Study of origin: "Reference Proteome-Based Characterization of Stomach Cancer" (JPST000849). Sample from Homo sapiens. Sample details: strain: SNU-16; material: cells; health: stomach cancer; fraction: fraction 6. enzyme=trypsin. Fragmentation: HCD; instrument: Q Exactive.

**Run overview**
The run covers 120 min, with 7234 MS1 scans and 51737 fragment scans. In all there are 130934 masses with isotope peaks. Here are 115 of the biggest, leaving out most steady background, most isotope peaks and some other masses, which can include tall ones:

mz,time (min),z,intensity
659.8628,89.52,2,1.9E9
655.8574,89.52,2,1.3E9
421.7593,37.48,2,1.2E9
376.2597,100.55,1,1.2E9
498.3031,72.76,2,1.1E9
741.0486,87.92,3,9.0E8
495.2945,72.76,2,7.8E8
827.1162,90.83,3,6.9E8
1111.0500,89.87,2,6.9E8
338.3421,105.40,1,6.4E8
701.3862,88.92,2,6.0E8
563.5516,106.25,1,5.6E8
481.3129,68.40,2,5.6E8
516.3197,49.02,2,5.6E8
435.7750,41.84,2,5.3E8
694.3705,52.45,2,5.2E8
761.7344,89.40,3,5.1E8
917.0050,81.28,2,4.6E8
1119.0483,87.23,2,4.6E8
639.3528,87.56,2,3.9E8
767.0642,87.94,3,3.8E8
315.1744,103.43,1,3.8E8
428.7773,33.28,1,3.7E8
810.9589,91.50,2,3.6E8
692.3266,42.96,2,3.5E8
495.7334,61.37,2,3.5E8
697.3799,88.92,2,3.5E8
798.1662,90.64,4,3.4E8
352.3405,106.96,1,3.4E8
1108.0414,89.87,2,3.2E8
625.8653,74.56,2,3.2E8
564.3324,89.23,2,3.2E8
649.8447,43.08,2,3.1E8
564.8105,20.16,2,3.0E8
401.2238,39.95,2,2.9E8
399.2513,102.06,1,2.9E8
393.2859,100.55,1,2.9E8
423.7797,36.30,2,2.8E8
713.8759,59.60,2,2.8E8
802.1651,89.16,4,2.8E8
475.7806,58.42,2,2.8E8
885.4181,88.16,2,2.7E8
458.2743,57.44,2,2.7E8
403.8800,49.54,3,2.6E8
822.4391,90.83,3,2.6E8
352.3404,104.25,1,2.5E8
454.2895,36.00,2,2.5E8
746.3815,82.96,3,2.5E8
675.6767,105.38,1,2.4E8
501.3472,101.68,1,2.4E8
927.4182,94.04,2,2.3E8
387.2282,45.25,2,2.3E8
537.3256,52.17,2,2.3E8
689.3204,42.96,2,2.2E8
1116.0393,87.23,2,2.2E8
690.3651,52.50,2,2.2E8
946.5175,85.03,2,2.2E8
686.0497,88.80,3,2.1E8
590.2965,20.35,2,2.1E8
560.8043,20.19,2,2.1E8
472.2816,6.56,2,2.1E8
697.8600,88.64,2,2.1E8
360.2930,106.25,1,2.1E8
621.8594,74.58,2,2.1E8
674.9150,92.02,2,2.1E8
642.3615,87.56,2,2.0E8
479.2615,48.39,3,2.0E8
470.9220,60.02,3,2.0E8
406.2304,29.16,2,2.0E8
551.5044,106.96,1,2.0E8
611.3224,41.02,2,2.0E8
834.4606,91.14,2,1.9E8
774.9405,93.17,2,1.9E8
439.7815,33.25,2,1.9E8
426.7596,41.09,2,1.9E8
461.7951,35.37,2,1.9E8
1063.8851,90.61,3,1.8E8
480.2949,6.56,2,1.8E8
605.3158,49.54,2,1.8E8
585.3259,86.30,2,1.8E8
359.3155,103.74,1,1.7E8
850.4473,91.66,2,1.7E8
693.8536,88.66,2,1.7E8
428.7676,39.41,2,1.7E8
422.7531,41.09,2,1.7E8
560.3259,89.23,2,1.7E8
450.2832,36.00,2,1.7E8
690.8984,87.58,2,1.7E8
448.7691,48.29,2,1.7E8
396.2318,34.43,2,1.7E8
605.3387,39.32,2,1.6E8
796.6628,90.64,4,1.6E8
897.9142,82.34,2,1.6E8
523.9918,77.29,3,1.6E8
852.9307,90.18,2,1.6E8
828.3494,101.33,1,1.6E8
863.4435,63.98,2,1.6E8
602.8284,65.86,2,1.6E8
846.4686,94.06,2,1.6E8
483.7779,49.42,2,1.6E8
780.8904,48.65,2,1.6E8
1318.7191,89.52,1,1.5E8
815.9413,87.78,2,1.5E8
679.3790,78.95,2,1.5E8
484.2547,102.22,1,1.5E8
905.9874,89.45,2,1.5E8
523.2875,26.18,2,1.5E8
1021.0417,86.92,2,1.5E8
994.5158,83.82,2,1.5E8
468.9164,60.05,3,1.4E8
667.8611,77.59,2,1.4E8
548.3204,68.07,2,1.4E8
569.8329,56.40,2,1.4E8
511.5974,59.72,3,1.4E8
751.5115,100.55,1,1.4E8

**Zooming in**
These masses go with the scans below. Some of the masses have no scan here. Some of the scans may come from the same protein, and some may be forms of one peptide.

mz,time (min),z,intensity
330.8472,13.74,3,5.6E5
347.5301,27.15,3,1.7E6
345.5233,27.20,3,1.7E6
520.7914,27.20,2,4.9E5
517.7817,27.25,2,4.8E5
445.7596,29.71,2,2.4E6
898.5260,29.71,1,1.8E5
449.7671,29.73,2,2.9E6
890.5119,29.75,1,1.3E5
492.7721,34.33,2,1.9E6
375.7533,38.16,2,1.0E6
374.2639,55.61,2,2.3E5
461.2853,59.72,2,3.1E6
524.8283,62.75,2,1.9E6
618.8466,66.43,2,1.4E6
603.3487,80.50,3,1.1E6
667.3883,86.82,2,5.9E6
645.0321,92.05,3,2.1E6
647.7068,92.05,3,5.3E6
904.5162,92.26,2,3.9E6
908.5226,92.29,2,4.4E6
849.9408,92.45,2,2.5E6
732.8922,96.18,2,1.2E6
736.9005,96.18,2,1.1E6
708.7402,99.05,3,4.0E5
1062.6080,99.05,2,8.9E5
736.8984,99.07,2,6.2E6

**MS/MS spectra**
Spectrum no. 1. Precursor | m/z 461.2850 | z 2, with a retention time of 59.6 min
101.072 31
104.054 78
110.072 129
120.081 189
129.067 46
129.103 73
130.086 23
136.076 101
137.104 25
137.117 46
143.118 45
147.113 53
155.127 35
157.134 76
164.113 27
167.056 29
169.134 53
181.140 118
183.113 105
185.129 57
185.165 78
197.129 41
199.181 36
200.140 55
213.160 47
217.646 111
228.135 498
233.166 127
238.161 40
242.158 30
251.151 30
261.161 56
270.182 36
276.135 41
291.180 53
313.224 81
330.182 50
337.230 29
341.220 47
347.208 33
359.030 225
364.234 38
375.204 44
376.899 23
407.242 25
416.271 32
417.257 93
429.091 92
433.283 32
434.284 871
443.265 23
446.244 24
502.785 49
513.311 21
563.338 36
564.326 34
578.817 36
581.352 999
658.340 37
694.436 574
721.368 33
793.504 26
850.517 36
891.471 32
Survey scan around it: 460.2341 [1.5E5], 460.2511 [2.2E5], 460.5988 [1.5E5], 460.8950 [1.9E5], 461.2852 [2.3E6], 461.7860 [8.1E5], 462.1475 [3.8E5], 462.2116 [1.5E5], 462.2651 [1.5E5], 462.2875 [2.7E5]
Ion assignments: a2 = 101.072, imm. F = 120.081, b2 = 129.067, y1-NH3 = 164.113, int PV-CO = 169.134, y1 = 181.140, int VI-CO = 185.165, int PV = 197.129, a3 = 200.140, int VI = 213.160, y4++ = 217.646, b3 = 228.135, int IF-CO = 233.166, y2 = 238.161, int IF = 261.161, int GVI = 270.182, y5++ = 291.180, a4 = 313.224, y3 = 337.230, b4 = 341.220, y4-H2O = 416.271, y4-NH3 = 417.257, y4 = 434.284, y5-NH3 = 564.326, y5 = 581.352, y6 = 694.436, y7 = 793.504
Peptide candidates: {"AGVIFPVGR[Label:13C(6)]": "99%"}
Source protein: Core histone macro-H2A.1 (MACROH2A1, O75367) (or a close relative)

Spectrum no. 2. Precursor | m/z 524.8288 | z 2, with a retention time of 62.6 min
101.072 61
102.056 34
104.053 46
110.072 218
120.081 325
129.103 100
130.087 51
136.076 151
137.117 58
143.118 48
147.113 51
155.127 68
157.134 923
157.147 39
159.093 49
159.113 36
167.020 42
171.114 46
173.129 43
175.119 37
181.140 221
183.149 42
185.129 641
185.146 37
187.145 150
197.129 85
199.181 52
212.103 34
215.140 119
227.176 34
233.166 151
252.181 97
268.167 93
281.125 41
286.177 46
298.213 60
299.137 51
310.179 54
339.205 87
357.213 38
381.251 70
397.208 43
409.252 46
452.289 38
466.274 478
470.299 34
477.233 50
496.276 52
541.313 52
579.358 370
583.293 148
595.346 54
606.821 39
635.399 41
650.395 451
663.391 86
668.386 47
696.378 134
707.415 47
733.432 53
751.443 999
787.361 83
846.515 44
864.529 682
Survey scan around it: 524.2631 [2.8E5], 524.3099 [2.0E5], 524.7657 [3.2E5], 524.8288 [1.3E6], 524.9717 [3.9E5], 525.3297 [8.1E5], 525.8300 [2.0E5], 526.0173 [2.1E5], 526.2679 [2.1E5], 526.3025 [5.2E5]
Ion assignments: imm. E = 102.056, int LG-CO = 143.118, a2 = 157.134, int LG = 171.114, y1 = 181.140, b2 = 185.129, int IT-CO = 187.145, int IT-H2O = 197.129, int II-CO = 199.181, int IT = 215.140, int II = 227.176, int ITA-H2O = 268.167, int ITA = 286.177, b3 = 298.213, y2 = 310.179, b4-H2O = 381.251, y3 = 409.252, b5-H2O = 452.289, y4 = 466.274, b5 = 470.299, y5 = 579.358, y6 = 650.395, y7-H2O = 733.432, y7 = 751.443, y8-H2O = 846.515, y8 = 864.529
Peptide candidates: {"AIITALGVER[Label:13C(6)]": "99%"}
Source protein: Stalled ribosome sensor GCN1 (GCN1, Q92616)

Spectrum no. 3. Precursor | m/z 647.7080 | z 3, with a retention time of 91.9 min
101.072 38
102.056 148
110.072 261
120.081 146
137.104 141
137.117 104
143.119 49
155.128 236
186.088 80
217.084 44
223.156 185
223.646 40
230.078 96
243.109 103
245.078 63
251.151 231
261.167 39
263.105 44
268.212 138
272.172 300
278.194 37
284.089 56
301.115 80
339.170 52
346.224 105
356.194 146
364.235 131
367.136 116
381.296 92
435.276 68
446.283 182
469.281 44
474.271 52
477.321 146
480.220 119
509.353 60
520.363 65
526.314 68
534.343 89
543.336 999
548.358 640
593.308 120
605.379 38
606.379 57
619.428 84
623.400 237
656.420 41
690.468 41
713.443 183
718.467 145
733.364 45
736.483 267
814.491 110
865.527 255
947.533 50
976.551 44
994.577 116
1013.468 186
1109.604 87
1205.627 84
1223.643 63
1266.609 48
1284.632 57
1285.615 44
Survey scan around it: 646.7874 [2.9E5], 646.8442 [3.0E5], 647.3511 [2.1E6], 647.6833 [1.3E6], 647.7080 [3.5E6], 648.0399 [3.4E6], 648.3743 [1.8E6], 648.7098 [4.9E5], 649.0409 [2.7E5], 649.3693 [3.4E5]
Ion assignments: imm. Q = 101.072, imm. E = 102.056, imm. H = 110.072, y1-H2O = 137.117, y1 = 155.128, int AN = 186.088, int DE-CO = 217.084, a2 = 223.156, int ND = 230.078, int NQ = 243.109, int DE = 245.078, b2 = 251.151, y2 = 268.212, int AND = 301.115, b3-H2O = 346.224, int LNQ = 356.194, b3 = 364.235, y3 = 381.296, int LNQL = 469.281, b9++ = 474.271, b4 = 477.321, y4 = 509.353, a5 = 520.363, b5 = 548.358, y5 = 623.400, a7 = 690.468, b7 = 718.467, y6 = 736.483, b8-H2O = 814.491, y7 = 865.527, b9 = 947.533, y8-H2O = 976.551, y8 = 994.577, y9 = 1109.604, b11 = 1205.627, y10 = 1223.643
Peptide candidates: {"HILLAVANDEELNQLLK[Label:13C(6)15N(2)]": "90%"}
Source protein: Core histone macro-H2A.1 (MACROH2A1, O75367) (or a close relative)

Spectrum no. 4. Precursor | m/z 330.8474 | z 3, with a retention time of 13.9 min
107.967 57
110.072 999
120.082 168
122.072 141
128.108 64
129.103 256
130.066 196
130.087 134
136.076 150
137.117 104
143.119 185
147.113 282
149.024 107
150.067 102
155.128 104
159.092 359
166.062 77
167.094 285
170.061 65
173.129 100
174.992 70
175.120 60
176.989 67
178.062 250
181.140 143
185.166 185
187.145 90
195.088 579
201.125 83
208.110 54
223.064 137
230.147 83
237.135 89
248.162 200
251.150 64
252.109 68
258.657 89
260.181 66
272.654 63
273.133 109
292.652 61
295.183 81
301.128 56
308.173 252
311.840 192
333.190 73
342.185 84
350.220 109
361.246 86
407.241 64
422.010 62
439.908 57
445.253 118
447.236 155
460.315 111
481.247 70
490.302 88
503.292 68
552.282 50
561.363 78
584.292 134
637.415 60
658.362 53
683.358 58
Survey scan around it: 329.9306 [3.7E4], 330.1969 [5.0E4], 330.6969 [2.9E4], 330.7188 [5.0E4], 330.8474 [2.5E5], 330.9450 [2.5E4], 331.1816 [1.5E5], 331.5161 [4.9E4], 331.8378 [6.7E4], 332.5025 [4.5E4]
Ion assignments: imm. H = 110.072, y1-H2O = 129.103, y1-NH3 = 130.087, y1 = 147.113, imm. W = 159.092, a2 = 167.094, b2 = 195.088, int VH = 237.135, int HI = 251.150, int HN = 252.109, b5++ = 272.654, int NW-CO = 273.133, y4++ = 292.652, int NW = 301.128, b3 = 308.173, y7+++ = 311.840, y2 = 333.190, y5++ = 342.185, int HIV = 350.220, b4 = 407.241, y3 = 447.236, y4 = 584.292, y5 = 683.358
Peptide candidates: {"GHIVHNWK": "99%"}
Source protein: Pleckstrin-2 (PLEK2, Q9NYT0)

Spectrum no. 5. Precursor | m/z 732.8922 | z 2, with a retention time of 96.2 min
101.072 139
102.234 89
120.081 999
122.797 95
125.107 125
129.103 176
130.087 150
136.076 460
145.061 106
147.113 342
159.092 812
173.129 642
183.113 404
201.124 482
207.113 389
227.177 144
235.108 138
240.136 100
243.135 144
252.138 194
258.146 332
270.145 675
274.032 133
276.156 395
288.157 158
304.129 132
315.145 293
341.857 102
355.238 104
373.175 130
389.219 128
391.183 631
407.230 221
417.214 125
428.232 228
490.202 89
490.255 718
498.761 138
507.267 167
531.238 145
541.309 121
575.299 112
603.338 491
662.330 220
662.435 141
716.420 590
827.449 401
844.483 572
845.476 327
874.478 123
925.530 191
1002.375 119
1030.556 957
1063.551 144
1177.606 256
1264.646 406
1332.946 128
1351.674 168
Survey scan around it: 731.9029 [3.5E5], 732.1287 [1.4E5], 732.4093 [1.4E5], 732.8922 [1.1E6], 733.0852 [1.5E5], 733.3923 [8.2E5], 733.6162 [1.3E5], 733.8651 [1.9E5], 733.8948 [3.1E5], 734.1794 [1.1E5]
Ion assignments: imm. Q = 101.072, imm. F = 120.081, y1-H2O = 129.103, y1-NH3 = 130.087, y1 = 147.113, imm. W = 159.092, a2 = 173.129, b2-H2O = 183.113, b2 = 201.124, int SF-CO = 207.113, int LI = 227.177, int SF = 235.108, y2-H2O = 258.146, b3-H2O = 270.145, y2 = 276.156, b3 = 288.157, int WQ = 315.145, y3-H2O = 373.175, y3 = 391.183, b4-H2O = 417.214, int WQL = 428.232, y4 = 490.255, y8-NH3++ = 507.267, int FWQL = 575.299, y5 = 603.338, y6 = 716.420, y7-NH3 = 827.449, y7 = 844.483, y8 = 1030.556, y9 = 1177.606, y10 = 1264.646, y11 = 1351.674
Peptide candidates: {"LSSFWQLIVDEK": "99%"}
Source protein: Stalled ribosome sensor GCN1 (GCN1, Q92616)

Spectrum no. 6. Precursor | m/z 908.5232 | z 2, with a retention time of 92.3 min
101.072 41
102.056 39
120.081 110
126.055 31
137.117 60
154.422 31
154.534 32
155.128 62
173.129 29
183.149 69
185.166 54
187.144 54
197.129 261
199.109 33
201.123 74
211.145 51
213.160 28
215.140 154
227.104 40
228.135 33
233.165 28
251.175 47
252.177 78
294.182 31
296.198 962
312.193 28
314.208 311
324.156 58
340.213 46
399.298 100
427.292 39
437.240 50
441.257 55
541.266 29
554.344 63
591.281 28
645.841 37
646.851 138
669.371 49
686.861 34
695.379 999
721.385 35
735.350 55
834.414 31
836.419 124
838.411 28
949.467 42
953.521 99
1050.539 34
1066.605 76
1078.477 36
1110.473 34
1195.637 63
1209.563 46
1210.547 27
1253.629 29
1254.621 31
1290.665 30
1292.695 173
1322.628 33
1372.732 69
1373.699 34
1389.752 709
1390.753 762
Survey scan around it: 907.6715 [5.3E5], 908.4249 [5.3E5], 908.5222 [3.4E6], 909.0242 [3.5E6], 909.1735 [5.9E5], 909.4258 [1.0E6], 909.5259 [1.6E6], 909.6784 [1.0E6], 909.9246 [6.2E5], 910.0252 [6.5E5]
Ion assignments: imm. Q = 101.072, imm. E = 102.056, y1-H2O = 137.117, y1 = 155.128, int TV-CO = 173.129, int LP-CO = 183.149, int VL-CO = 185.166, a2 = 187.144, b2-H2O = 197.129, int PE-CO = 199.109, int TV = 201.123, int LP = 211.145, int VL = 213.160, b2 = 215.140, int PE = 227.104, int NL = 228.135, b3-H2O = 296.198, b3 = 314.208, int PPE = 324.156, y3 = 340.213, a4 = 399.298, b4 = 427.292, int LPPE = 437.240, y4 = 441.257, y5 = 554.344, y12++ = 646.851, y6 = 669.371, y13-NH3++ = 686.861, y13++ = 695.379, y9 = 953.521, y10 = 1066.605, y11 = 1195.637, y12 = 1292.695, y13-NH3 = 1372.732, y13 = 1389.752, y13 M+1 = 1390.753
Peptide candidates: {"LTVLPPELGNLDLTGQK[Label:13C(6)15N(2)]": "99%"}
Source protein: Ras suppressor protein 1 (RSU1, Q15404)

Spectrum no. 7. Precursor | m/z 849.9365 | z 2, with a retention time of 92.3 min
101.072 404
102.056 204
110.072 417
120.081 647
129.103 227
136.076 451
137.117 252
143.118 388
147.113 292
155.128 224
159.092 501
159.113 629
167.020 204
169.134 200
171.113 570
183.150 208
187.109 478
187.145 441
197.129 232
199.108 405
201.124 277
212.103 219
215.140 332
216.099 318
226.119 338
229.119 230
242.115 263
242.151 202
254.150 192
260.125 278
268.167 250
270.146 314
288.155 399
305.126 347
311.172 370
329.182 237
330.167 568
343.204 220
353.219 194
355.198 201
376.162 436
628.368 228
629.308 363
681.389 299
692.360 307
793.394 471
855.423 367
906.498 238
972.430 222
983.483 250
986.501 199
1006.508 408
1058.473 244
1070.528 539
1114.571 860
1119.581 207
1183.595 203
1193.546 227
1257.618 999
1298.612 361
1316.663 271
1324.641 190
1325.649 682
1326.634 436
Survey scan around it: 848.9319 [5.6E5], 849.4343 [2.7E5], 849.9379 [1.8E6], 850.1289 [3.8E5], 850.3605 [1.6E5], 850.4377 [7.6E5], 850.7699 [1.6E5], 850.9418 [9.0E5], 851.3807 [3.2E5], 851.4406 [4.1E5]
Ion assignments: imm. Q = 101.072, y1-H2O = 129.103, imm. Y = 136.076, y1 = 147.113, a2 = 159.113, b2 = 187.109, b3-H2O = 270.146, b3 = 288.155, int LSQ-H2O = 311.172, int LSQ = 329.182, int TLD = 330.167, y6-CH4SO = 628.368, y6 = 692.360, y7 = 855.423, y8 = 983.483, y9 = 1070.528, y10 = 1183.595, y11 = 1298.612
Peptide candidates: {"SVTLDLSQYAM[Oxidation]DIVK": "99%"}
Source protein: Stalled ribosome sensor GCN1 (GCN1, Q92616)

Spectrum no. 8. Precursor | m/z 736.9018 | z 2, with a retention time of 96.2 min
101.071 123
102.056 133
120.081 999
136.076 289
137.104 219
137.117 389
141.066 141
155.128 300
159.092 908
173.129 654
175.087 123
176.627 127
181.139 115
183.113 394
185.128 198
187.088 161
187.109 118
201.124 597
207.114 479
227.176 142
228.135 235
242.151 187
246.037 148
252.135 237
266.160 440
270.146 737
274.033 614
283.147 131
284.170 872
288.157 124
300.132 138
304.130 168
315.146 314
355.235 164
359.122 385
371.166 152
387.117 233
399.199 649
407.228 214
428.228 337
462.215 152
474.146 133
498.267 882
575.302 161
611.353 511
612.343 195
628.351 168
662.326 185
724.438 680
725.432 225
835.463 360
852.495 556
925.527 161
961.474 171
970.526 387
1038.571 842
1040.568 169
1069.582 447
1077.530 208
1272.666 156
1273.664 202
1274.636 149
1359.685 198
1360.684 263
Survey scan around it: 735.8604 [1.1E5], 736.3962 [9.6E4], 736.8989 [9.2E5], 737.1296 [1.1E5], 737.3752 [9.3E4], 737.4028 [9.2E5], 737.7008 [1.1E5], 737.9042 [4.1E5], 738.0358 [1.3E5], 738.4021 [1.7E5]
Compared with scan 5, the neutral mass is about 8.02 Da heavier. Shared peaks include scan 5's b2 and b3. Moved by the same mass: that scan's y1 to 155.128, y2 to 284.170, y3 to 399.199, y4 to 498.267, y5 to 611.353.
Ion assignments: imm. Q = 101.071, imm. E = 102.056, imm. F = 120.081, y1-H2O = 137.117, y1 = 155.128, imm. W = 159.092, a2 = 173.129, b2-H2O = 183.113, b2 = 201.124, int LI = 227.176, int QL = 242.151, y2-H2O = 266.160, b3-H2O = 270.146, y2 = 284.170, b3 = 288.157, int WQ = 315.146, int QLI = 355.235, y3 = 399.199, int WQL = 428.228, int FWQ = 462.215, y4 = 498.267, int FWQL = 575.302, y5 = 611.353, y6 = 724.438, y7-NH3 = 835.463, y7 = 852.495, y8 = 1038.571, y10 = 1272.666, y10 M+1 = 1273.664
Peptide candidates: {"LSSFWQLIVDEK[Label:13C(6)15N(2)]": "99%"}
Source protein: Stalled ribosome sensor GCN1 (GCN1, Q92616)

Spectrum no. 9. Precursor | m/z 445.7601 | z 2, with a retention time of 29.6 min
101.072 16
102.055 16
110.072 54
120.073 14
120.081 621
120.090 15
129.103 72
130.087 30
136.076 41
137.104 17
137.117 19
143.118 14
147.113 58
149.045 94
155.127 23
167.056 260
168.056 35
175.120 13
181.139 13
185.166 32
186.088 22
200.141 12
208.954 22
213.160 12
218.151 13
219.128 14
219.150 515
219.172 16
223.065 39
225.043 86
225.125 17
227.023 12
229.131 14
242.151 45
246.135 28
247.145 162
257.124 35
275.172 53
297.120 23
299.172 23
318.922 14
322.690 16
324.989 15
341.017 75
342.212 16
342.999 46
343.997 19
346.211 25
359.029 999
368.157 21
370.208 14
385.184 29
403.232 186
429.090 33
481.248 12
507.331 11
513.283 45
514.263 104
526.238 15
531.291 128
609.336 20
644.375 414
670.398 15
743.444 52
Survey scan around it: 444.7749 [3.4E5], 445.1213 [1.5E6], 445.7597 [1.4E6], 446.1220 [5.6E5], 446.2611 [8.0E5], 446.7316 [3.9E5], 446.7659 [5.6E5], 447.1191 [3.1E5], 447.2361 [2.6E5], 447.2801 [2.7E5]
Ion assignments: imm. Q = 101.072, imm. F = 120.081, y1-H2O = 129.103, y1-NH3 = 130.087, y1 = 147.113, int VI-CO = 185.166, int QG = 186.088, y2-H2O = 200.141, int VI = 213.160, y2 = 218.151, a2 = 219.150, b2-H2O = 229.131, int IQ = 242.151, b2 = 247.145, int QGA = 257.124, y3 = 275.172, int IQG = 299.172, y7++ = 322.690, y4 = 346.211, int IQGA = 370.208, y5 = 403.232, y6-NH3 = 514.263, y6 = 531.291, y7 = 644.375, y8 = 743.444
Peptide candidates: {"FVIQGAGAK": "99%"}
Source protein: Stalled ribosome sensor GCN1 (GCN1, Q92616)

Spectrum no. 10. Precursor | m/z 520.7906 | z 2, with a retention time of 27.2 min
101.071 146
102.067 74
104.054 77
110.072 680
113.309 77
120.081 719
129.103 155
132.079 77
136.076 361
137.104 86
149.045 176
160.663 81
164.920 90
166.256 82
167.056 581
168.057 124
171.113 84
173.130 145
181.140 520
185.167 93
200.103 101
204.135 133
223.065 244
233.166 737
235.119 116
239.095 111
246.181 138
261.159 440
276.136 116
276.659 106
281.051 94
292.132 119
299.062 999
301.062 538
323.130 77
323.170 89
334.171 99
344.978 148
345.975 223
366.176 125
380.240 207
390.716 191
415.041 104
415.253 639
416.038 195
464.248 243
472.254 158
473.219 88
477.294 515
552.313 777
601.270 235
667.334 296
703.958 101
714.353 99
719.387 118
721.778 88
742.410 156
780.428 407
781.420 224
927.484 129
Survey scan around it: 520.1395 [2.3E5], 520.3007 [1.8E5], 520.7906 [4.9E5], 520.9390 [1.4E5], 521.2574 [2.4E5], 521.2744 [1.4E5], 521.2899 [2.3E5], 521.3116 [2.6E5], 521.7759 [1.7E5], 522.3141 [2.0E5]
Ion assignments: imm. H = 110.072, imm. F = 120.081, y1 = 181.140, a2 = 233.166, int HP = 235.119, b2 = 261.159, y4++ = 276.659, y5++ = 334.171, int LDH = 366.176, y6++ = 390.716, y3 = 415.253, y7++ = 464.248, y4 = 552.313, y5 = 667.334, y6 = 780.428, y7 = 927.484
Peptide candidates: {"LFLDHPHR[Label:13C(6)]": "99%"}
Source protein: Stalled ribosome sensor GCN1 (GCN1, Q92616)

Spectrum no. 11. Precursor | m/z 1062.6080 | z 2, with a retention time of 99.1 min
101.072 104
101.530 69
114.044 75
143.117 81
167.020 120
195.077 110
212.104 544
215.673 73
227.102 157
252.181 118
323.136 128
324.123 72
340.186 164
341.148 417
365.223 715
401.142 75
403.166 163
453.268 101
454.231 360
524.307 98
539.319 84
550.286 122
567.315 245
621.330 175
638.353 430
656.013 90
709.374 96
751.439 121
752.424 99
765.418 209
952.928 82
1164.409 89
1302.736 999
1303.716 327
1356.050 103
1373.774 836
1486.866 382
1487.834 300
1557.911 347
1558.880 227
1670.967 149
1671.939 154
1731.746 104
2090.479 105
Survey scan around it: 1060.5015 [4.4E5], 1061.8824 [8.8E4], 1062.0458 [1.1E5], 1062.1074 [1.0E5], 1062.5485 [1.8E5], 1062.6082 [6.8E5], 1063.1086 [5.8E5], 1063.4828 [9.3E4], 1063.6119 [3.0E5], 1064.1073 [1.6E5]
Ion assignments: b2-NH3 = 195.077, b2 = 212.104, int PE = 227.102, b3-H2O = 323.136, b3-NH3 = 324.123, int PEI = 340.186, b3 = 341.148, y3 = 365.223, b4 = 454.231, int PEILA = 524.307, a5 = 539.319, b5-NH3 = 550.286, b5 = 567.315, b6-NH3 = 621.330, b6 = 638.353, b7 = 751.439, y7 = 765.418, y12 = 1302.736, y13 = 1373.774, y14 = 1486.866, y15 = 1557.911, y16 = 1670.967
Peptide candidates: {"NPEILAIAPVLLDALTDPSR[Label:13C(6)]": "90%"}
Source protein: Stalled ribosome sensor GCN1 (GCN1, Q92616)

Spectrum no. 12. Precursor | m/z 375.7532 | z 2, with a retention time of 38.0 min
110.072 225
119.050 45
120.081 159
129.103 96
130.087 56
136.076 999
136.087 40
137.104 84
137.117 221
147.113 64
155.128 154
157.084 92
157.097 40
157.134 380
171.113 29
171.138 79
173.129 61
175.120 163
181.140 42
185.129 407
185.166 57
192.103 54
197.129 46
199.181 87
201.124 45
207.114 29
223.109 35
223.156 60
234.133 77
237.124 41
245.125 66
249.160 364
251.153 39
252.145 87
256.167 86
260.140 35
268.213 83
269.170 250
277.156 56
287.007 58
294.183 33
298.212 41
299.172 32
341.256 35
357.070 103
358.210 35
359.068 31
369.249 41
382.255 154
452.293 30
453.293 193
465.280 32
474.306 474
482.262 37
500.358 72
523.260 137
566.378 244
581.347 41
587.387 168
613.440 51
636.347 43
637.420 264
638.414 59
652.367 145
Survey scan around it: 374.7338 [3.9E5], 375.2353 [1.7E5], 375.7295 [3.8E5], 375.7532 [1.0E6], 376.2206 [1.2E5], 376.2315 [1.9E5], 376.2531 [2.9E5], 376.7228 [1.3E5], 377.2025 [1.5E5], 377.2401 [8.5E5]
Ion assignments: y1-H2O = 137.117, y1 = 155.128, a2 = 157.134, b2 = 185.129, y2-NH3 = 252.145, int ALA = 256.167, y2 = 269.170, b3 = 298.212, int ALN = 299.172, a4 = 341.256, b4 = 369.249, y3 = 382.255, y4 = 453.293, y5 = 566.378, y6 = 637.420
Peptide candidates: {"LALALNK[Label:13C(6)15N(2)]": "65%", "IALALNK[Label:13C(6)15N(2)]": "35%"}
The I/L forms fit the peaks equally well.
Source protein: Stalled ribosome sensor GCN1 (GCN1, Q92616) (or a close relative)

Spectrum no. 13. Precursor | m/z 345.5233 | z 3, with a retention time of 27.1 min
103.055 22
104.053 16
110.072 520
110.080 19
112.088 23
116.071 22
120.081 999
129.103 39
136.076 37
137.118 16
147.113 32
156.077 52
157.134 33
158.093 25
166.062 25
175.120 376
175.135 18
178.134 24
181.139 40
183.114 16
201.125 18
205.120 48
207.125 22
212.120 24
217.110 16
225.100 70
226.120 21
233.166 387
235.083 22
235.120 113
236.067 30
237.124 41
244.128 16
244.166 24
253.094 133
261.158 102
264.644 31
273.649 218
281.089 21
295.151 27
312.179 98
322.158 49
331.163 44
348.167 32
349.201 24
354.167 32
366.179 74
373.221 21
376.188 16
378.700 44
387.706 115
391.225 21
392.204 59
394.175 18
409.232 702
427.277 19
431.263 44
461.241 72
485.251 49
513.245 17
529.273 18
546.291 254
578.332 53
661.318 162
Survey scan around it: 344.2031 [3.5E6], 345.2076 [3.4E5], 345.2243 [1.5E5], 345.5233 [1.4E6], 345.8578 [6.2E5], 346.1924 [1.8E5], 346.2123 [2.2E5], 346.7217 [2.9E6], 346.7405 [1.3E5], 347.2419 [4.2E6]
Against scan 10, the neutral mass is about 6.02 Da lighter. Shared peaks include that scan's b2. Shifted by that mass, divided by the ion's charge: scan 10's y1 to 175.120, y3 to 409.232, y4 to 546.291, y4++ to 273.649, y5 to 661.318.
Ion assignments: imm. H = 110.072, imm. R-NH3 = 112.088, imm. F = 120.081, y1-NH3 = 158.093, y1 = 175.120, y3++ = 205.120, int HP-CO = 207.125, int DH-CO = 225.100, a2 = 233.166, int HP = 235.120, int DH = 253.094, b2 = 261.158, y4++ = 273.649, y2-NH3 = 295.151, y2 = 312.179, y5-H2O++ = 322.158, y5++ = 331.163, int LDH = 366.179, int FLD = 376.188, y6-H2O++ = 378.700, y6++ = 387.706, y3-NH3 = 392.204, y3 = 409.232, y7++ = 461.241, int FLDH = 513.245, y4 = 546.291, y5 = 661.318
Peptide candidates: {"LFLDHPHR": "99%"}
Source protein: Stalled ribosome sensor GCN1 (GCN1, Q92616)

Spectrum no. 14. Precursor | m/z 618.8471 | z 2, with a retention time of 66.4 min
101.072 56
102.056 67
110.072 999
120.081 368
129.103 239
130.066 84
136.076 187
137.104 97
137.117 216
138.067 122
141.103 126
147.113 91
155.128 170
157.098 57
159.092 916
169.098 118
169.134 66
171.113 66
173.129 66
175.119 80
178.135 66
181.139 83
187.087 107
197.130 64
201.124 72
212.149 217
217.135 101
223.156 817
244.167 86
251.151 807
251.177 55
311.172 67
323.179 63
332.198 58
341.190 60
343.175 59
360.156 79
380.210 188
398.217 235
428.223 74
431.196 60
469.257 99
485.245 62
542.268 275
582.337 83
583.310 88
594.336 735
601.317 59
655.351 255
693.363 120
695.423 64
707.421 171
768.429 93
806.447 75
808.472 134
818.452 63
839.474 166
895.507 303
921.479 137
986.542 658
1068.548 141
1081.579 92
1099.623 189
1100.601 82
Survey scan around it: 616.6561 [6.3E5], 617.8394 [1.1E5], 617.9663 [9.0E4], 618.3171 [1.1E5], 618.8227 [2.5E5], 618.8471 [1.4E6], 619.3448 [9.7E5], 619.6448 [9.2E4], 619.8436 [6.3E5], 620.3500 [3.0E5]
Ion assignments: imm. E = 102.056, imm. H = 110.072, imm. F = 120.081, y1-H2O = 137.117, y1 = 155.128, int LG = 171.113, y2 = 212.149, a2 = 223.156, b2 = 251.151, y3-H2O = 323.179, int LFA = 332.198, y3 = 341.190, b3-H2O = 380.210, b3 = 398.217, y4 = 428.223, b4 = 469.257, y5 = 485.245, y6 = 542.268, b5 = 582.337, y7 = 655.351, b6 = 695.423, y8 = 768.429, y9 = 839.474, y10 = 986.542, y11 = 1099.623
Peptide candidates: {"HLFAILGGSEGK[Label:13C(6)15N(2)]": "99%"}
Source protein: Stalled ribosome sensor GCN1 (GCN1, Q92616)

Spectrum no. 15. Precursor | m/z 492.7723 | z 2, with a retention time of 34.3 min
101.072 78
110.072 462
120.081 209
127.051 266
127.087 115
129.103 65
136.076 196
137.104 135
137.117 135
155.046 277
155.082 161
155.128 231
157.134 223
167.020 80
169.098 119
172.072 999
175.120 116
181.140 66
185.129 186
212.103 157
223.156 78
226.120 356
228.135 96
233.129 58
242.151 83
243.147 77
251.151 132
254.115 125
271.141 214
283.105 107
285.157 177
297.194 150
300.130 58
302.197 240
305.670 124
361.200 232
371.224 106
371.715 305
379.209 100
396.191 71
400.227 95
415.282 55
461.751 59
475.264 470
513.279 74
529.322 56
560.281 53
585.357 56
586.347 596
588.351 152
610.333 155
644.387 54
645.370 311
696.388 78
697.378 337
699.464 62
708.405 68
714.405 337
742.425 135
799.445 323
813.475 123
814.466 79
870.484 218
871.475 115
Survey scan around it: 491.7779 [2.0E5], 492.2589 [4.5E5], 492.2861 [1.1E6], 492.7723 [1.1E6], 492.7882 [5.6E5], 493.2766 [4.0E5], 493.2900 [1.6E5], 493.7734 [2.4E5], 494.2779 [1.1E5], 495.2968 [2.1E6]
Ion assignments: imm. Q = 101.072, imm. F = 120.081, y1-H2O = 137.117, b2-NH3 = 155.046, y1 = 155.128, b2 = 172.072, a3 = 243.147, b3-NH3 = 254.115, b3 = 271.141, int VQG = 285.157, int QGN = 300.130, y2 = 302.197, y3 = 415.282, y4 = 529.322, y5 = 586.347, y6-NH3 = 697.378, y6 = 714.405, y7 = 813.475
Peptide candidates: {"GNVQGNLFK[Label:13C(6)15N(2)]": "99%"}
Source protein: Pleckstrin-2 (PLEK2, Q9NYT0)

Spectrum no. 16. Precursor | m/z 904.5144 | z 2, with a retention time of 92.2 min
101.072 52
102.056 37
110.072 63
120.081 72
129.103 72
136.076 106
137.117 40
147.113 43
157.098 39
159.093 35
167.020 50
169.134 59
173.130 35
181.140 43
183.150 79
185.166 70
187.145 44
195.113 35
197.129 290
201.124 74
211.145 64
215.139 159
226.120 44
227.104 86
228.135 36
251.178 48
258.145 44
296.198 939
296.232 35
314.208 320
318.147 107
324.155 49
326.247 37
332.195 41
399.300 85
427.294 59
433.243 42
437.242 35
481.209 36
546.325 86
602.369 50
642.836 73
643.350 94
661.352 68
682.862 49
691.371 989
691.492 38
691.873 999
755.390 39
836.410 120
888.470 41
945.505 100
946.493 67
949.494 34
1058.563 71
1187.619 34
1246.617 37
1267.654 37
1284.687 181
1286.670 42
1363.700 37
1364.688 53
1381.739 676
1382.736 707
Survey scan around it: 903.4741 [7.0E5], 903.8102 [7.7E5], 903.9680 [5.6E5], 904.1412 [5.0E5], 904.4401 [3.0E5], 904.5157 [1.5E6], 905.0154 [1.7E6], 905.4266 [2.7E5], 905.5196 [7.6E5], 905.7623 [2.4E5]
Compared with scan 6, this peptide measures about 8.02 Da lighter. Shared peaks include that scan's b2, b3 and b4. Shifted by that mass: scan 6's y1 to 147.113, y3 to 332.195, y4 to 433.243, y5 to 546.325, y6 to 661.352.
Ion assignments: imm. Q = 101.072, imm. E = 102.056, y1-H2O = 129.103, y1 = 147.113, int TV-CO = 173.130, int LP-CO = 183.150, a2 = 187.145, int PP = 195.113, b2-H2O = 197.129, int TV = 201.124, int LP = 211.145, b2 = 215.139, int PE = 227.104, int NL = 228.135, y2-NH3 = 258.145, b3-H2O = 296.198, b3 = 314.208, int PPE = 324.155, y3 = 332.195, a4 = 399.300, b4 = 427.294, y4 = 433.243, int LPPE = 437.242, y5 = 546.325, y12++ = 642.836, y6-H2O = 643.350, y6 = 661.352, y13-NH3++ = 682.862, y13++ = 691.371, y13++ M+1 = 691.873, y8 = 888.470, y9 = 945.505, y11 = 1187.619, y12-NH3 = 1267.654, y12 = 1284.687, y13 = 1381.739, y13 M+1 = 1382.736
Peptide candidates: {"LTVLPPELGNLDLTGQK": "99%"}
Source protein: Ras suppressor protein 1 (RSU1, Q15404)

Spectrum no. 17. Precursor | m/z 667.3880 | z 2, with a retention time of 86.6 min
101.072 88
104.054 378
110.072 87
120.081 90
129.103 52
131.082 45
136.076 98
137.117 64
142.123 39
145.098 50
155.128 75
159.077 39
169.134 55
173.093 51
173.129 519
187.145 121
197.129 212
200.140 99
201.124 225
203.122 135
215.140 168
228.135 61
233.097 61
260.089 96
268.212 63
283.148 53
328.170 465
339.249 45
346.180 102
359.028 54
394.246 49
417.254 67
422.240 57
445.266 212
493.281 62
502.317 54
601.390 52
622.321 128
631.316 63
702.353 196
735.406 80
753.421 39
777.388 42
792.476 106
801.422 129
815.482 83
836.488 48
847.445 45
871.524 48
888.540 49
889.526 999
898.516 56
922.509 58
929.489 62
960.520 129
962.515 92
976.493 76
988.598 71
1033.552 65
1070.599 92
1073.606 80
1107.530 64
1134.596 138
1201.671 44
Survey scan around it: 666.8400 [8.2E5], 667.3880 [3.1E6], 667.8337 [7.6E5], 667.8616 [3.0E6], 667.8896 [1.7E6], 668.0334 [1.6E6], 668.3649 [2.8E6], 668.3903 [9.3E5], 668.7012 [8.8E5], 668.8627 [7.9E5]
Ion assignments: imm. M = 104.054, y1-H2O = 137.117, y1 = 155.128, a2 = 187.145, b2-H2O = 197.129, int NI-CO = 200.140, b2 = 215.140, int NI = 228.135, int TM = 233.097, y2 = 268.212, b3-H2O = 328.170, b3 = 346.180, int PPNI = 422.240, y8++ = 445.266, int PPNIA = 493.281, int PPNIAE = 622.321, y7 = 792.476, y8-H2O = 871.524, y8 = 889.526, y9 = 988.598
Peptide candidates: {"LTMVPPNIAELK[Label:13C(6)15N(2)]": "99%"}
Source protein: Ras suppressor protein 1 (RSU1, Q15404)

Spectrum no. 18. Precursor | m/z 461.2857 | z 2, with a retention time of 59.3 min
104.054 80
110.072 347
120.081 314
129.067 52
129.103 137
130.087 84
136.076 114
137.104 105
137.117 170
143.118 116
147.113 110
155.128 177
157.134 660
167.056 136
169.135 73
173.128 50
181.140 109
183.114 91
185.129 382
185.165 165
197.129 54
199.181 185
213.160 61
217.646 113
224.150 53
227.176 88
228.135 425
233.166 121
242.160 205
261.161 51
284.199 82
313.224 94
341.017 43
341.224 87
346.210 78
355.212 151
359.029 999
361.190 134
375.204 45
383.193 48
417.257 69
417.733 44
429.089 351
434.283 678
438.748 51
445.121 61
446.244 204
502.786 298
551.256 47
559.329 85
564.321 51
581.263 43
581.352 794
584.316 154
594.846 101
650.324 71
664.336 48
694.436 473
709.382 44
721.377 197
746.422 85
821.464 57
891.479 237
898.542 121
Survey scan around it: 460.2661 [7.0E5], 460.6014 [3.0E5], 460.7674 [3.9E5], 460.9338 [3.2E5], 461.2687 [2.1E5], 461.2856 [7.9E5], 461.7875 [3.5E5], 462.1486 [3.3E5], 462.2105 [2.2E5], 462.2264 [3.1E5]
The same precursor as scan 1 and at about the same time. Recurring here: that scan's b2, b3, y1, y4, y4++, y5 and y6.
Ion assignments: imm. F = 120.081, b2 = 129.067, y1 = 181.140, y4++ = 217.646, b3 = 228.135, y4-NH3 = 417.257, y4 = 434.283, y5-NH3 = 564.321, y5 = 581.352, y6 = 694.436
Peptide candidates: {"AGVIFPVGR[Label:13C(6)]": "99%"}
Source protein: Core histone macro-H2A.1 (MACROH2A1, O75367) (or a close relative)

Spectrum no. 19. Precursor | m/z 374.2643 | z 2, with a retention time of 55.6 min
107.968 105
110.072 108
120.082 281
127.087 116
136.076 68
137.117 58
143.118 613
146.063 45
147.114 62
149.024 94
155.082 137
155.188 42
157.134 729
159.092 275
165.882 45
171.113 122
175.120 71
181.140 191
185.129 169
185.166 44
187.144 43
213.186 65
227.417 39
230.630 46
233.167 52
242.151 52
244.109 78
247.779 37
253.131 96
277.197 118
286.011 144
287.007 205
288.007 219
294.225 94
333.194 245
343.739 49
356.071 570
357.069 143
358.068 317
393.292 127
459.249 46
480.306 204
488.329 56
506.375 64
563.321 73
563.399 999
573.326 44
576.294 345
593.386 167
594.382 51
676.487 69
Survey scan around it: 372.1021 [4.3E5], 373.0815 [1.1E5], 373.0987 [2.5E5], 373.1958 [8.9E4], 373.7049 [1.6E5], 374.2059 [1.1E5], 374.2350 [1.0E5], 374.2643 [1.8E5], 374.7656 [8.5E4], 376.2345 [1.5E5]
Ion assignments: a2 = 157.134, y1 = 181.140, b2 = 185.129, b3 = 242.151, y2-NH3 = 277.197, y2 = 294.225, y3 = 393.292, y4 = 506.375, y5 = 563.399, y6 = 676.487
Peptide candidates: {"ALGLVIR[Label:13C(6)]": "99%"}
Source protein: Stalled ribosome sensor GCN1 (GCN1, Q92616)

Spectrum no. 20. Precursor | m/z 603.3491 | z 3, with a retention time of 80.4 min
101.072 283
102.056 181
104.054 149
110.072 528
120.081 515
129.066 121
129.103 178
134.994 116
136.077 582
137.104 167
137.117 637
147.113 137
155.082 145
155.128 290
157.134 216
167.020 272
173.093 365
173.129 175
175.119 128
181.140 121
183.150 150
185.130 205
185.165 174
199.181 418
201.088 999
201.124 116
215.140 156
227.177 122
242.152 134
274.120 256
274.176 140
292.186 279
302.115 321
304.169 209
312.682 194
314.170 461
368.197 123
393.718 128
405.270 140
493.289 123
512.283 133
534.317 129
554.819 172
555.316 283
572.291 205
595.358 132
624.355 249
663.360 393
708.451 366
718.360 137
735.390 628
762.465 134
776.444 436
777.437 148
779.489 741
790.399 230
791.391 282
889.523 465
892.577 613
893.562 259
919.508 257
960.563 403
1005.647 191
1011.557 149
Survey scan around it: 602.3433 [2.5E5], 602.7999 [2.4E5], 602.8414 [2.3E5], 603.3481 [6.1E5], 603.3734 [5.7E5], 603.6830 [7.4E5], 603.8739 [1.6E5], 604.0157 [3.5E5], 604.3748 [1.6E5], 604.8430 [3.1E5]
Ion assignments: imm. Q = 101.072, imm. E = 102.056, imm. H = 110.072, y1-H2O = 137.117, y1 = 155.128, y2-H2O = 274.176, y2 = 292.186, b6++ = 304.169, b7++ = 368.197, y3 = 405.270, b5 = 493.289, y4 = 534.317, y5 = 663.360, b7-NH3 = 718.360, b7 = 735.390, y6 = 776.444, y7 = 889.523, b9 = 919.508, y8 = 960.563
Peptide candidates: {"K[Label:13C(6)15N(2)]LDAGNQLALIEELHK[Label:13C(6)15N(2)]": "99%"}
Source protein: Stalled ribosome sensor GCN1 (GCN1, Q92616)

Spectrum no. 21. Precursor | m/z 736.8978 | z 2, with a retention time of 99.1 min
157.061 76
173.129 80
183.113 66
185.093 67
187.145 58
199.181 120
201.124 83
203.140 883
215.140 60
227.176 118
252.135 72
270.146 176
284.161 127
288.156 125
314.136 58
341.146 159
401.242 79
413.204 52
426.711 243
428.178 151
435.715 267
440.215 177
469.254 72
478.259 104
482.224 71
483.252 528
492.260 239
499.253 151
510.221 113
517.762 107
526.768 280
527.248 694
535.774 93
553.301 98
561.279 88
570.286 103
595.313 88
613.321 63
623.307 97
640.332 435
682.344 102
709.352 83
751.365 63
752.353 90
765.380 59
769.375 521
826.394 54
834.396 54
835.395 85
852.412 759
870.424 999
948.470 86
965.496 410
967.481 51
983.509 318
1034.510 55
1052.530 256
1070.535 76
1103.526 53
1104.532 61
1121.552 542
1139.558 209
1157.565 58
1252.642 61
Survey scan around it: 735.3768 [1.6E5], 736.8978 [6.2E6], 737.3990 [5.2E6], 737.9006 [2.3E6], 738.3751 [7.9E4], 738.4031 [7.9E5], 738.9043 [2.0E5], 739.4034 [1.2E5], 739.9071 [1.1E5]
Ion assignments: int IS-CO = 173.129, int IS-H2O = 183.113, b2 = 185.093, int TI-CO = 187.145, int LL-CO = 199.181, int IS = 201.124, y2 = 203.140, int TI = 215.140, int LL = 227.176, int ISS-H2O = 270.146, int ISS = 288.156, b3 = 314.136, int PEN = 341.146, int ISSL = 401.242, b4 = 428.178, int PENV = 440.215, a5 = 499.253, b5-NH3 = 510.221, b5 = 527.248, int PENVI = 553.301, b6-NH3 = 623.307, b6 = 640.332, int PENVIE = 682.344, b7-H2O = 751.365, b7-NH3 = 752.353, b7 = 769.375, b8-H2O = 852.412, b8 = 870.424, b9-H2O = 965.496, b9 = 983.509, b10-H2O = 1052.530, b10 = 1070.535, b11-H2O = 1139.558, b11 = 1157.565, b12-H2O = 1252.642
Peptide candidates: {"SPENVIETISSLLA": "99%"}
Source protein: Stalled ribosome sensor GCN1 (GCN1, Q92616)

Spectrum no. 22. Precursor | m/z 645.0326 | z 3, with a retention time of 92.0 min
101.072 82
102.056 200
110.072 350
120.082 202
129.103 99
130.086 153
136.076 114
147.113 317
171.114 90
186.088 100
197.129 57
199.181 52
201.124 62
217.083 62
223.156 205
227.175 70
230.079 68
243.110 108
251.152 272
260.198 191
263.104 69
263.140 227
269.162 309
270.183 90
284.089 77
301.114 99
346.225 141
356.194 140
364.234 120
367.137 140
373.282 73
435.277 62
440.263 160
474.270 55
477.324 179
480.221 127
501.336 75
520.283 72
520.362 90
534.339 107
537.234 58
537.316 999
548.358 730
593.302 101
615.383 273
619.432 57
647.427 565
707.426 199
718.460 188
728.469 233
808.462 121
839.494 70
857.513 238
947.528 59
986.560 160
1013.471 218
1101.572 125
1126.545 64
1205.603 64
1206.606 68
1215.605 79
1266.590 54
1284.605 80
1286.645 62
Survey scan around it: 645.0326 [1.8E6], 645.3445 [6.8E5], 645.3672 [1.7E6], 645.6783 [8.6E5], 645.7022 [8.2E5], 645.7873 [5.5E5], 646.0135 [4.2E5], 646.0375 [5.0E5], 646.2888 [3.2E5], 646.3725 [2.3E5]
Against scan 3, the neutral mass is about 8.03 Da lighter. Shared peaks include scan 3's b2, b3, b4, b5, b7, b9, b9++ and b11. Shifted by that mass: scan 3's y4 to 501.336, y5 to 615.383, y6 to 728.469, y7 to 857.513, y8 to 986.560.
Ion assignments: imm. Q = 101.072, imm. E = 102.056, imm. H = 110.072, y1-H2O = 129.103, y1-NH3 = 130.086, y1 = 147.113, int AV = 171.114, int AN = 186.088, int IL-CO = 199.181, a2 = 223.156, int IL = 227.175, int ND = 230.079, int NQ = 243.110, b2 = 251.152, y2 = 260.198, int AND = 301.114, b3-H2O = 346.225, int LNQ = 356.194, b3 = 364.234, y3 = 373.282, b9++ = 474.270, b4 = 477.324, y4 = 501.336, a5 = 520.362, b5 = 548.358, y5 = 615.383, a6 = 619.432, b6 = 647.427, b7 = 718.460, y6 = 728.469, y7-H2O = 839.494, y7 = 857.513, b9 = 947.528, y8 = 986.560, y9 = 1101.572, b11 = 1205.603, b11 M+1 = 1206.606, y10 = 1215.605, y11 = 1286.645
Peptide candidates: {"HILLAVANDEELNQLLK": "99%"}
Source protein: Core histone macro-H2A.1 (MACROH2A1, O75367) (or a close relative)

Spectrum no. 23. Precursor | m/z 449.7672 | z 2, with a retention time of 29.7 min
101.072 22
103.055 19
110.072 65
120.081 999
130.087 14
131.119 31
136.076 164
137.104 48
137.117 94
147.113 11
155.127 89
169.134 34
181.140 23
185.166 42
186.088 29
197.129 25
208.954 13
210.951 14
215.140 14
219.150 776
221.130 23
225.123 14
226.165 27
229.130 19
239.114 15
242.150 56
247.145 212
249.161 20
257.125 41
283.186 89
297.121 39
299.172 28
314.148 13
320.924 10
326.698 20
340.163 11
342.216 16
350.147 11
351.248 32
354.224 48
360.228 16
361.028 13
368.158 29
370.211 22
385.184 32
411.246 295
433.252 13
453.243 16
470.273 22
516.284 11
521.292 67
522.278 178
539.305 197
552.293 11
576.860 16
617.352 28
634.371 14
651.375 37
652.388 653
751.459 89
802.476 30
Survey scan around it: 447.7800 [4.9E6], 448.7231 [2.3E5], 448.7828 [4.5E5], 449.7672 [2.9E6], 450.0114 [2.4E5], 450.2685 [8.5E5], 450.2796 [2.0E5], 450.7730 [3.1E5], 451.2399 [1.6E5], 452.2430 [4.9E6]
Against scan 9, this peptide measures about 8.01 Da heavier. The peaks in common include scan 9's b2. Moved by the same mass: that scan's y1 to 155.127, y2 to 226.165, y3 to 283.186, y4 to 354.224, y5 to 411.246.
Ion assignments: imm. Q = 101.072, imm. F = 120.081, y1-H2O = 137.117, y1 = 155.127, int QG = 186.088, a2 = 219.150, y2 = 226.165, int IQ = 242.150, b2 = 247.145, int QGA = 257.125, y3 = 283.186, int IQG = 299.172, int QGAG = 314.148, y7++ = 326.698, b3-H2O = 342.216, y4 = 354.224, b3 = 360.228, int IQGA = 370.211, y5 = 411.246, b4-H2O = 470.273, y6-NH3 = 522.278, y6 = 539.305, y7 = 652.388, y8 = 751.459
Peptide candidates: {"FVIQGAGAK[Label:13C(6)15N(2)]": "99%"}
Source protein: Stalled ribosome sensor GCN1 (GCN1, Q92616)

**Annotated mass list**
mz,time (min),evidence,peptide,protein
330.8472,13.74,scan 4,GHIVHNWK,PLEK2
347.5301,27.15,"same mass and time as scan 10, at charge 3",LFLDHPHR[Label:13C(6)],GCN1
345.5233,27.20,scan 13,LFLDHPHR,GCN1
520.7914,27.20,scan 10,LFLDHPHR[Label:13C(6)],GCN1
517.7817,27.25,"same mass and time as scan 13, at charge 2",LFLDHPHR,GCN1
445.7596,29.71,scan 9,FVIQGAGAK,GCN1
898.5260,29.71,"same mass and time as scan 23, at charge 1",FVIQGAGAK[Label:13C(6)15N(2)],GCN1
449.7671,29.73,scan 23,FVIQGAGAK[Label:13C(6)15N(2)],GCN1
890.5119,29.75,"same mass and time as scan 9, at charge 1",FVIQGAGAK,GCN1
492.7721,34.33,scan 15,GNVQGNLFK[Label:13C(6)15N(2)],PLEK2
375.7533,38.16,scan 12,LALALNK[Label:13C(6)15N(2)] (I or L uncertain),GCN1 (or a close relative)
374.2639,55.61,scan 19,ALGLVIR[Label:13C(6)],GCN1
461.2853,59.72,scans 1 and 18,AGVIFPVGR[Label:13C(6)],MACROH2A1 (or a close relative)
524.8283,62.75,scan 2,AIITALGVER[Label:13C(6)],GCN1
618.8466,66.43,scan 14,HLFAILGGSEGK[Label:13C(6)15N(2)],GCN1
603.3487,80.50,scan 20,K[Label:13C(6)15N(2)]LDAGNQLALIEELHK[Label:13C(6)15N(2)],GCN1
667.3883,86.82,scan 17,LTMVPPNIAELK[Label:13C(6)15N(2)],RSU1
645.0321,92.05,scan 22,HILLAVANDEELNQLLK,MACROH2A1 (or a close relative)
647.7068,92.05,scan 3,HILLAVANDEELNQLLK[Label:13C(6)15N(2)],MACROH2A1 (or a close relative)
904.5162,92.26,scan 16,LTVLPPELGNLDLTGQK,RSU1
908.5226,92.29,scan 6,LTVLPPELGNLDLTGQK[Label:13C(6)15N(2)],RSU1
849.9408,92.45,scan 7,SVTLDLSQYAM[Oxidation]DIVK,GCN1
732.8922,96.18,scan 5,LSSFWQLIVDEK,GCN1
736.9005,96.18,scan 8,LSSFWQLIVDEK[Label:13C(6)15N(2)],GCN1
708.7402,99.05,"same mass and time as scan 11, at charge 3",NPEILAIAPVLLDALTDPSR[Label:13C(6)],GCN1
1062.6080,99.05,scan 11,NPEILAIAPVLLDALTDPSR[Label:13C(6)],GCN1
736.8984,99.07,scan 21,SPENVIETISSLLA,GCN1

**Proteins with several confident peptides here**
- Scans 1, 3, 18 and 22: 2 peptides of Core histone macro-H2A.1 (MACROH2A1, O75367). These scans cover residues 19-27 and 80-96 of its 369 residues. Each could also come from a close relative.
- Scans 2, 5, 7, 8, 9, 10, 11, 12, 13, 14, 19, 20, 21 and 23: 11 peptides of Stalled ribosome sensor GCN1 (GCN1, Q92616). These scans cover residues 273-301, 341-352, 510-521, 549-556, 1237-1243, 1571-1590, 1872-1881, 2222-2237, 2286-2292 and 2410-2418 of its 2671 residues. 1 of the peptides could also come from a close relative.
- Scans 4 and 15: 2 peptides of Pleckstrin-2 (PLEK2, Q9NYT0). These scans cover residues 15-22 and 315-323 of its 353 residues.
- Scans 6, 16 and 17: 2 peptides of Ras suppressor protein 1 (RSU1, Q15404). These scans cover residues 52-63 and 192-208 of its 277 residues.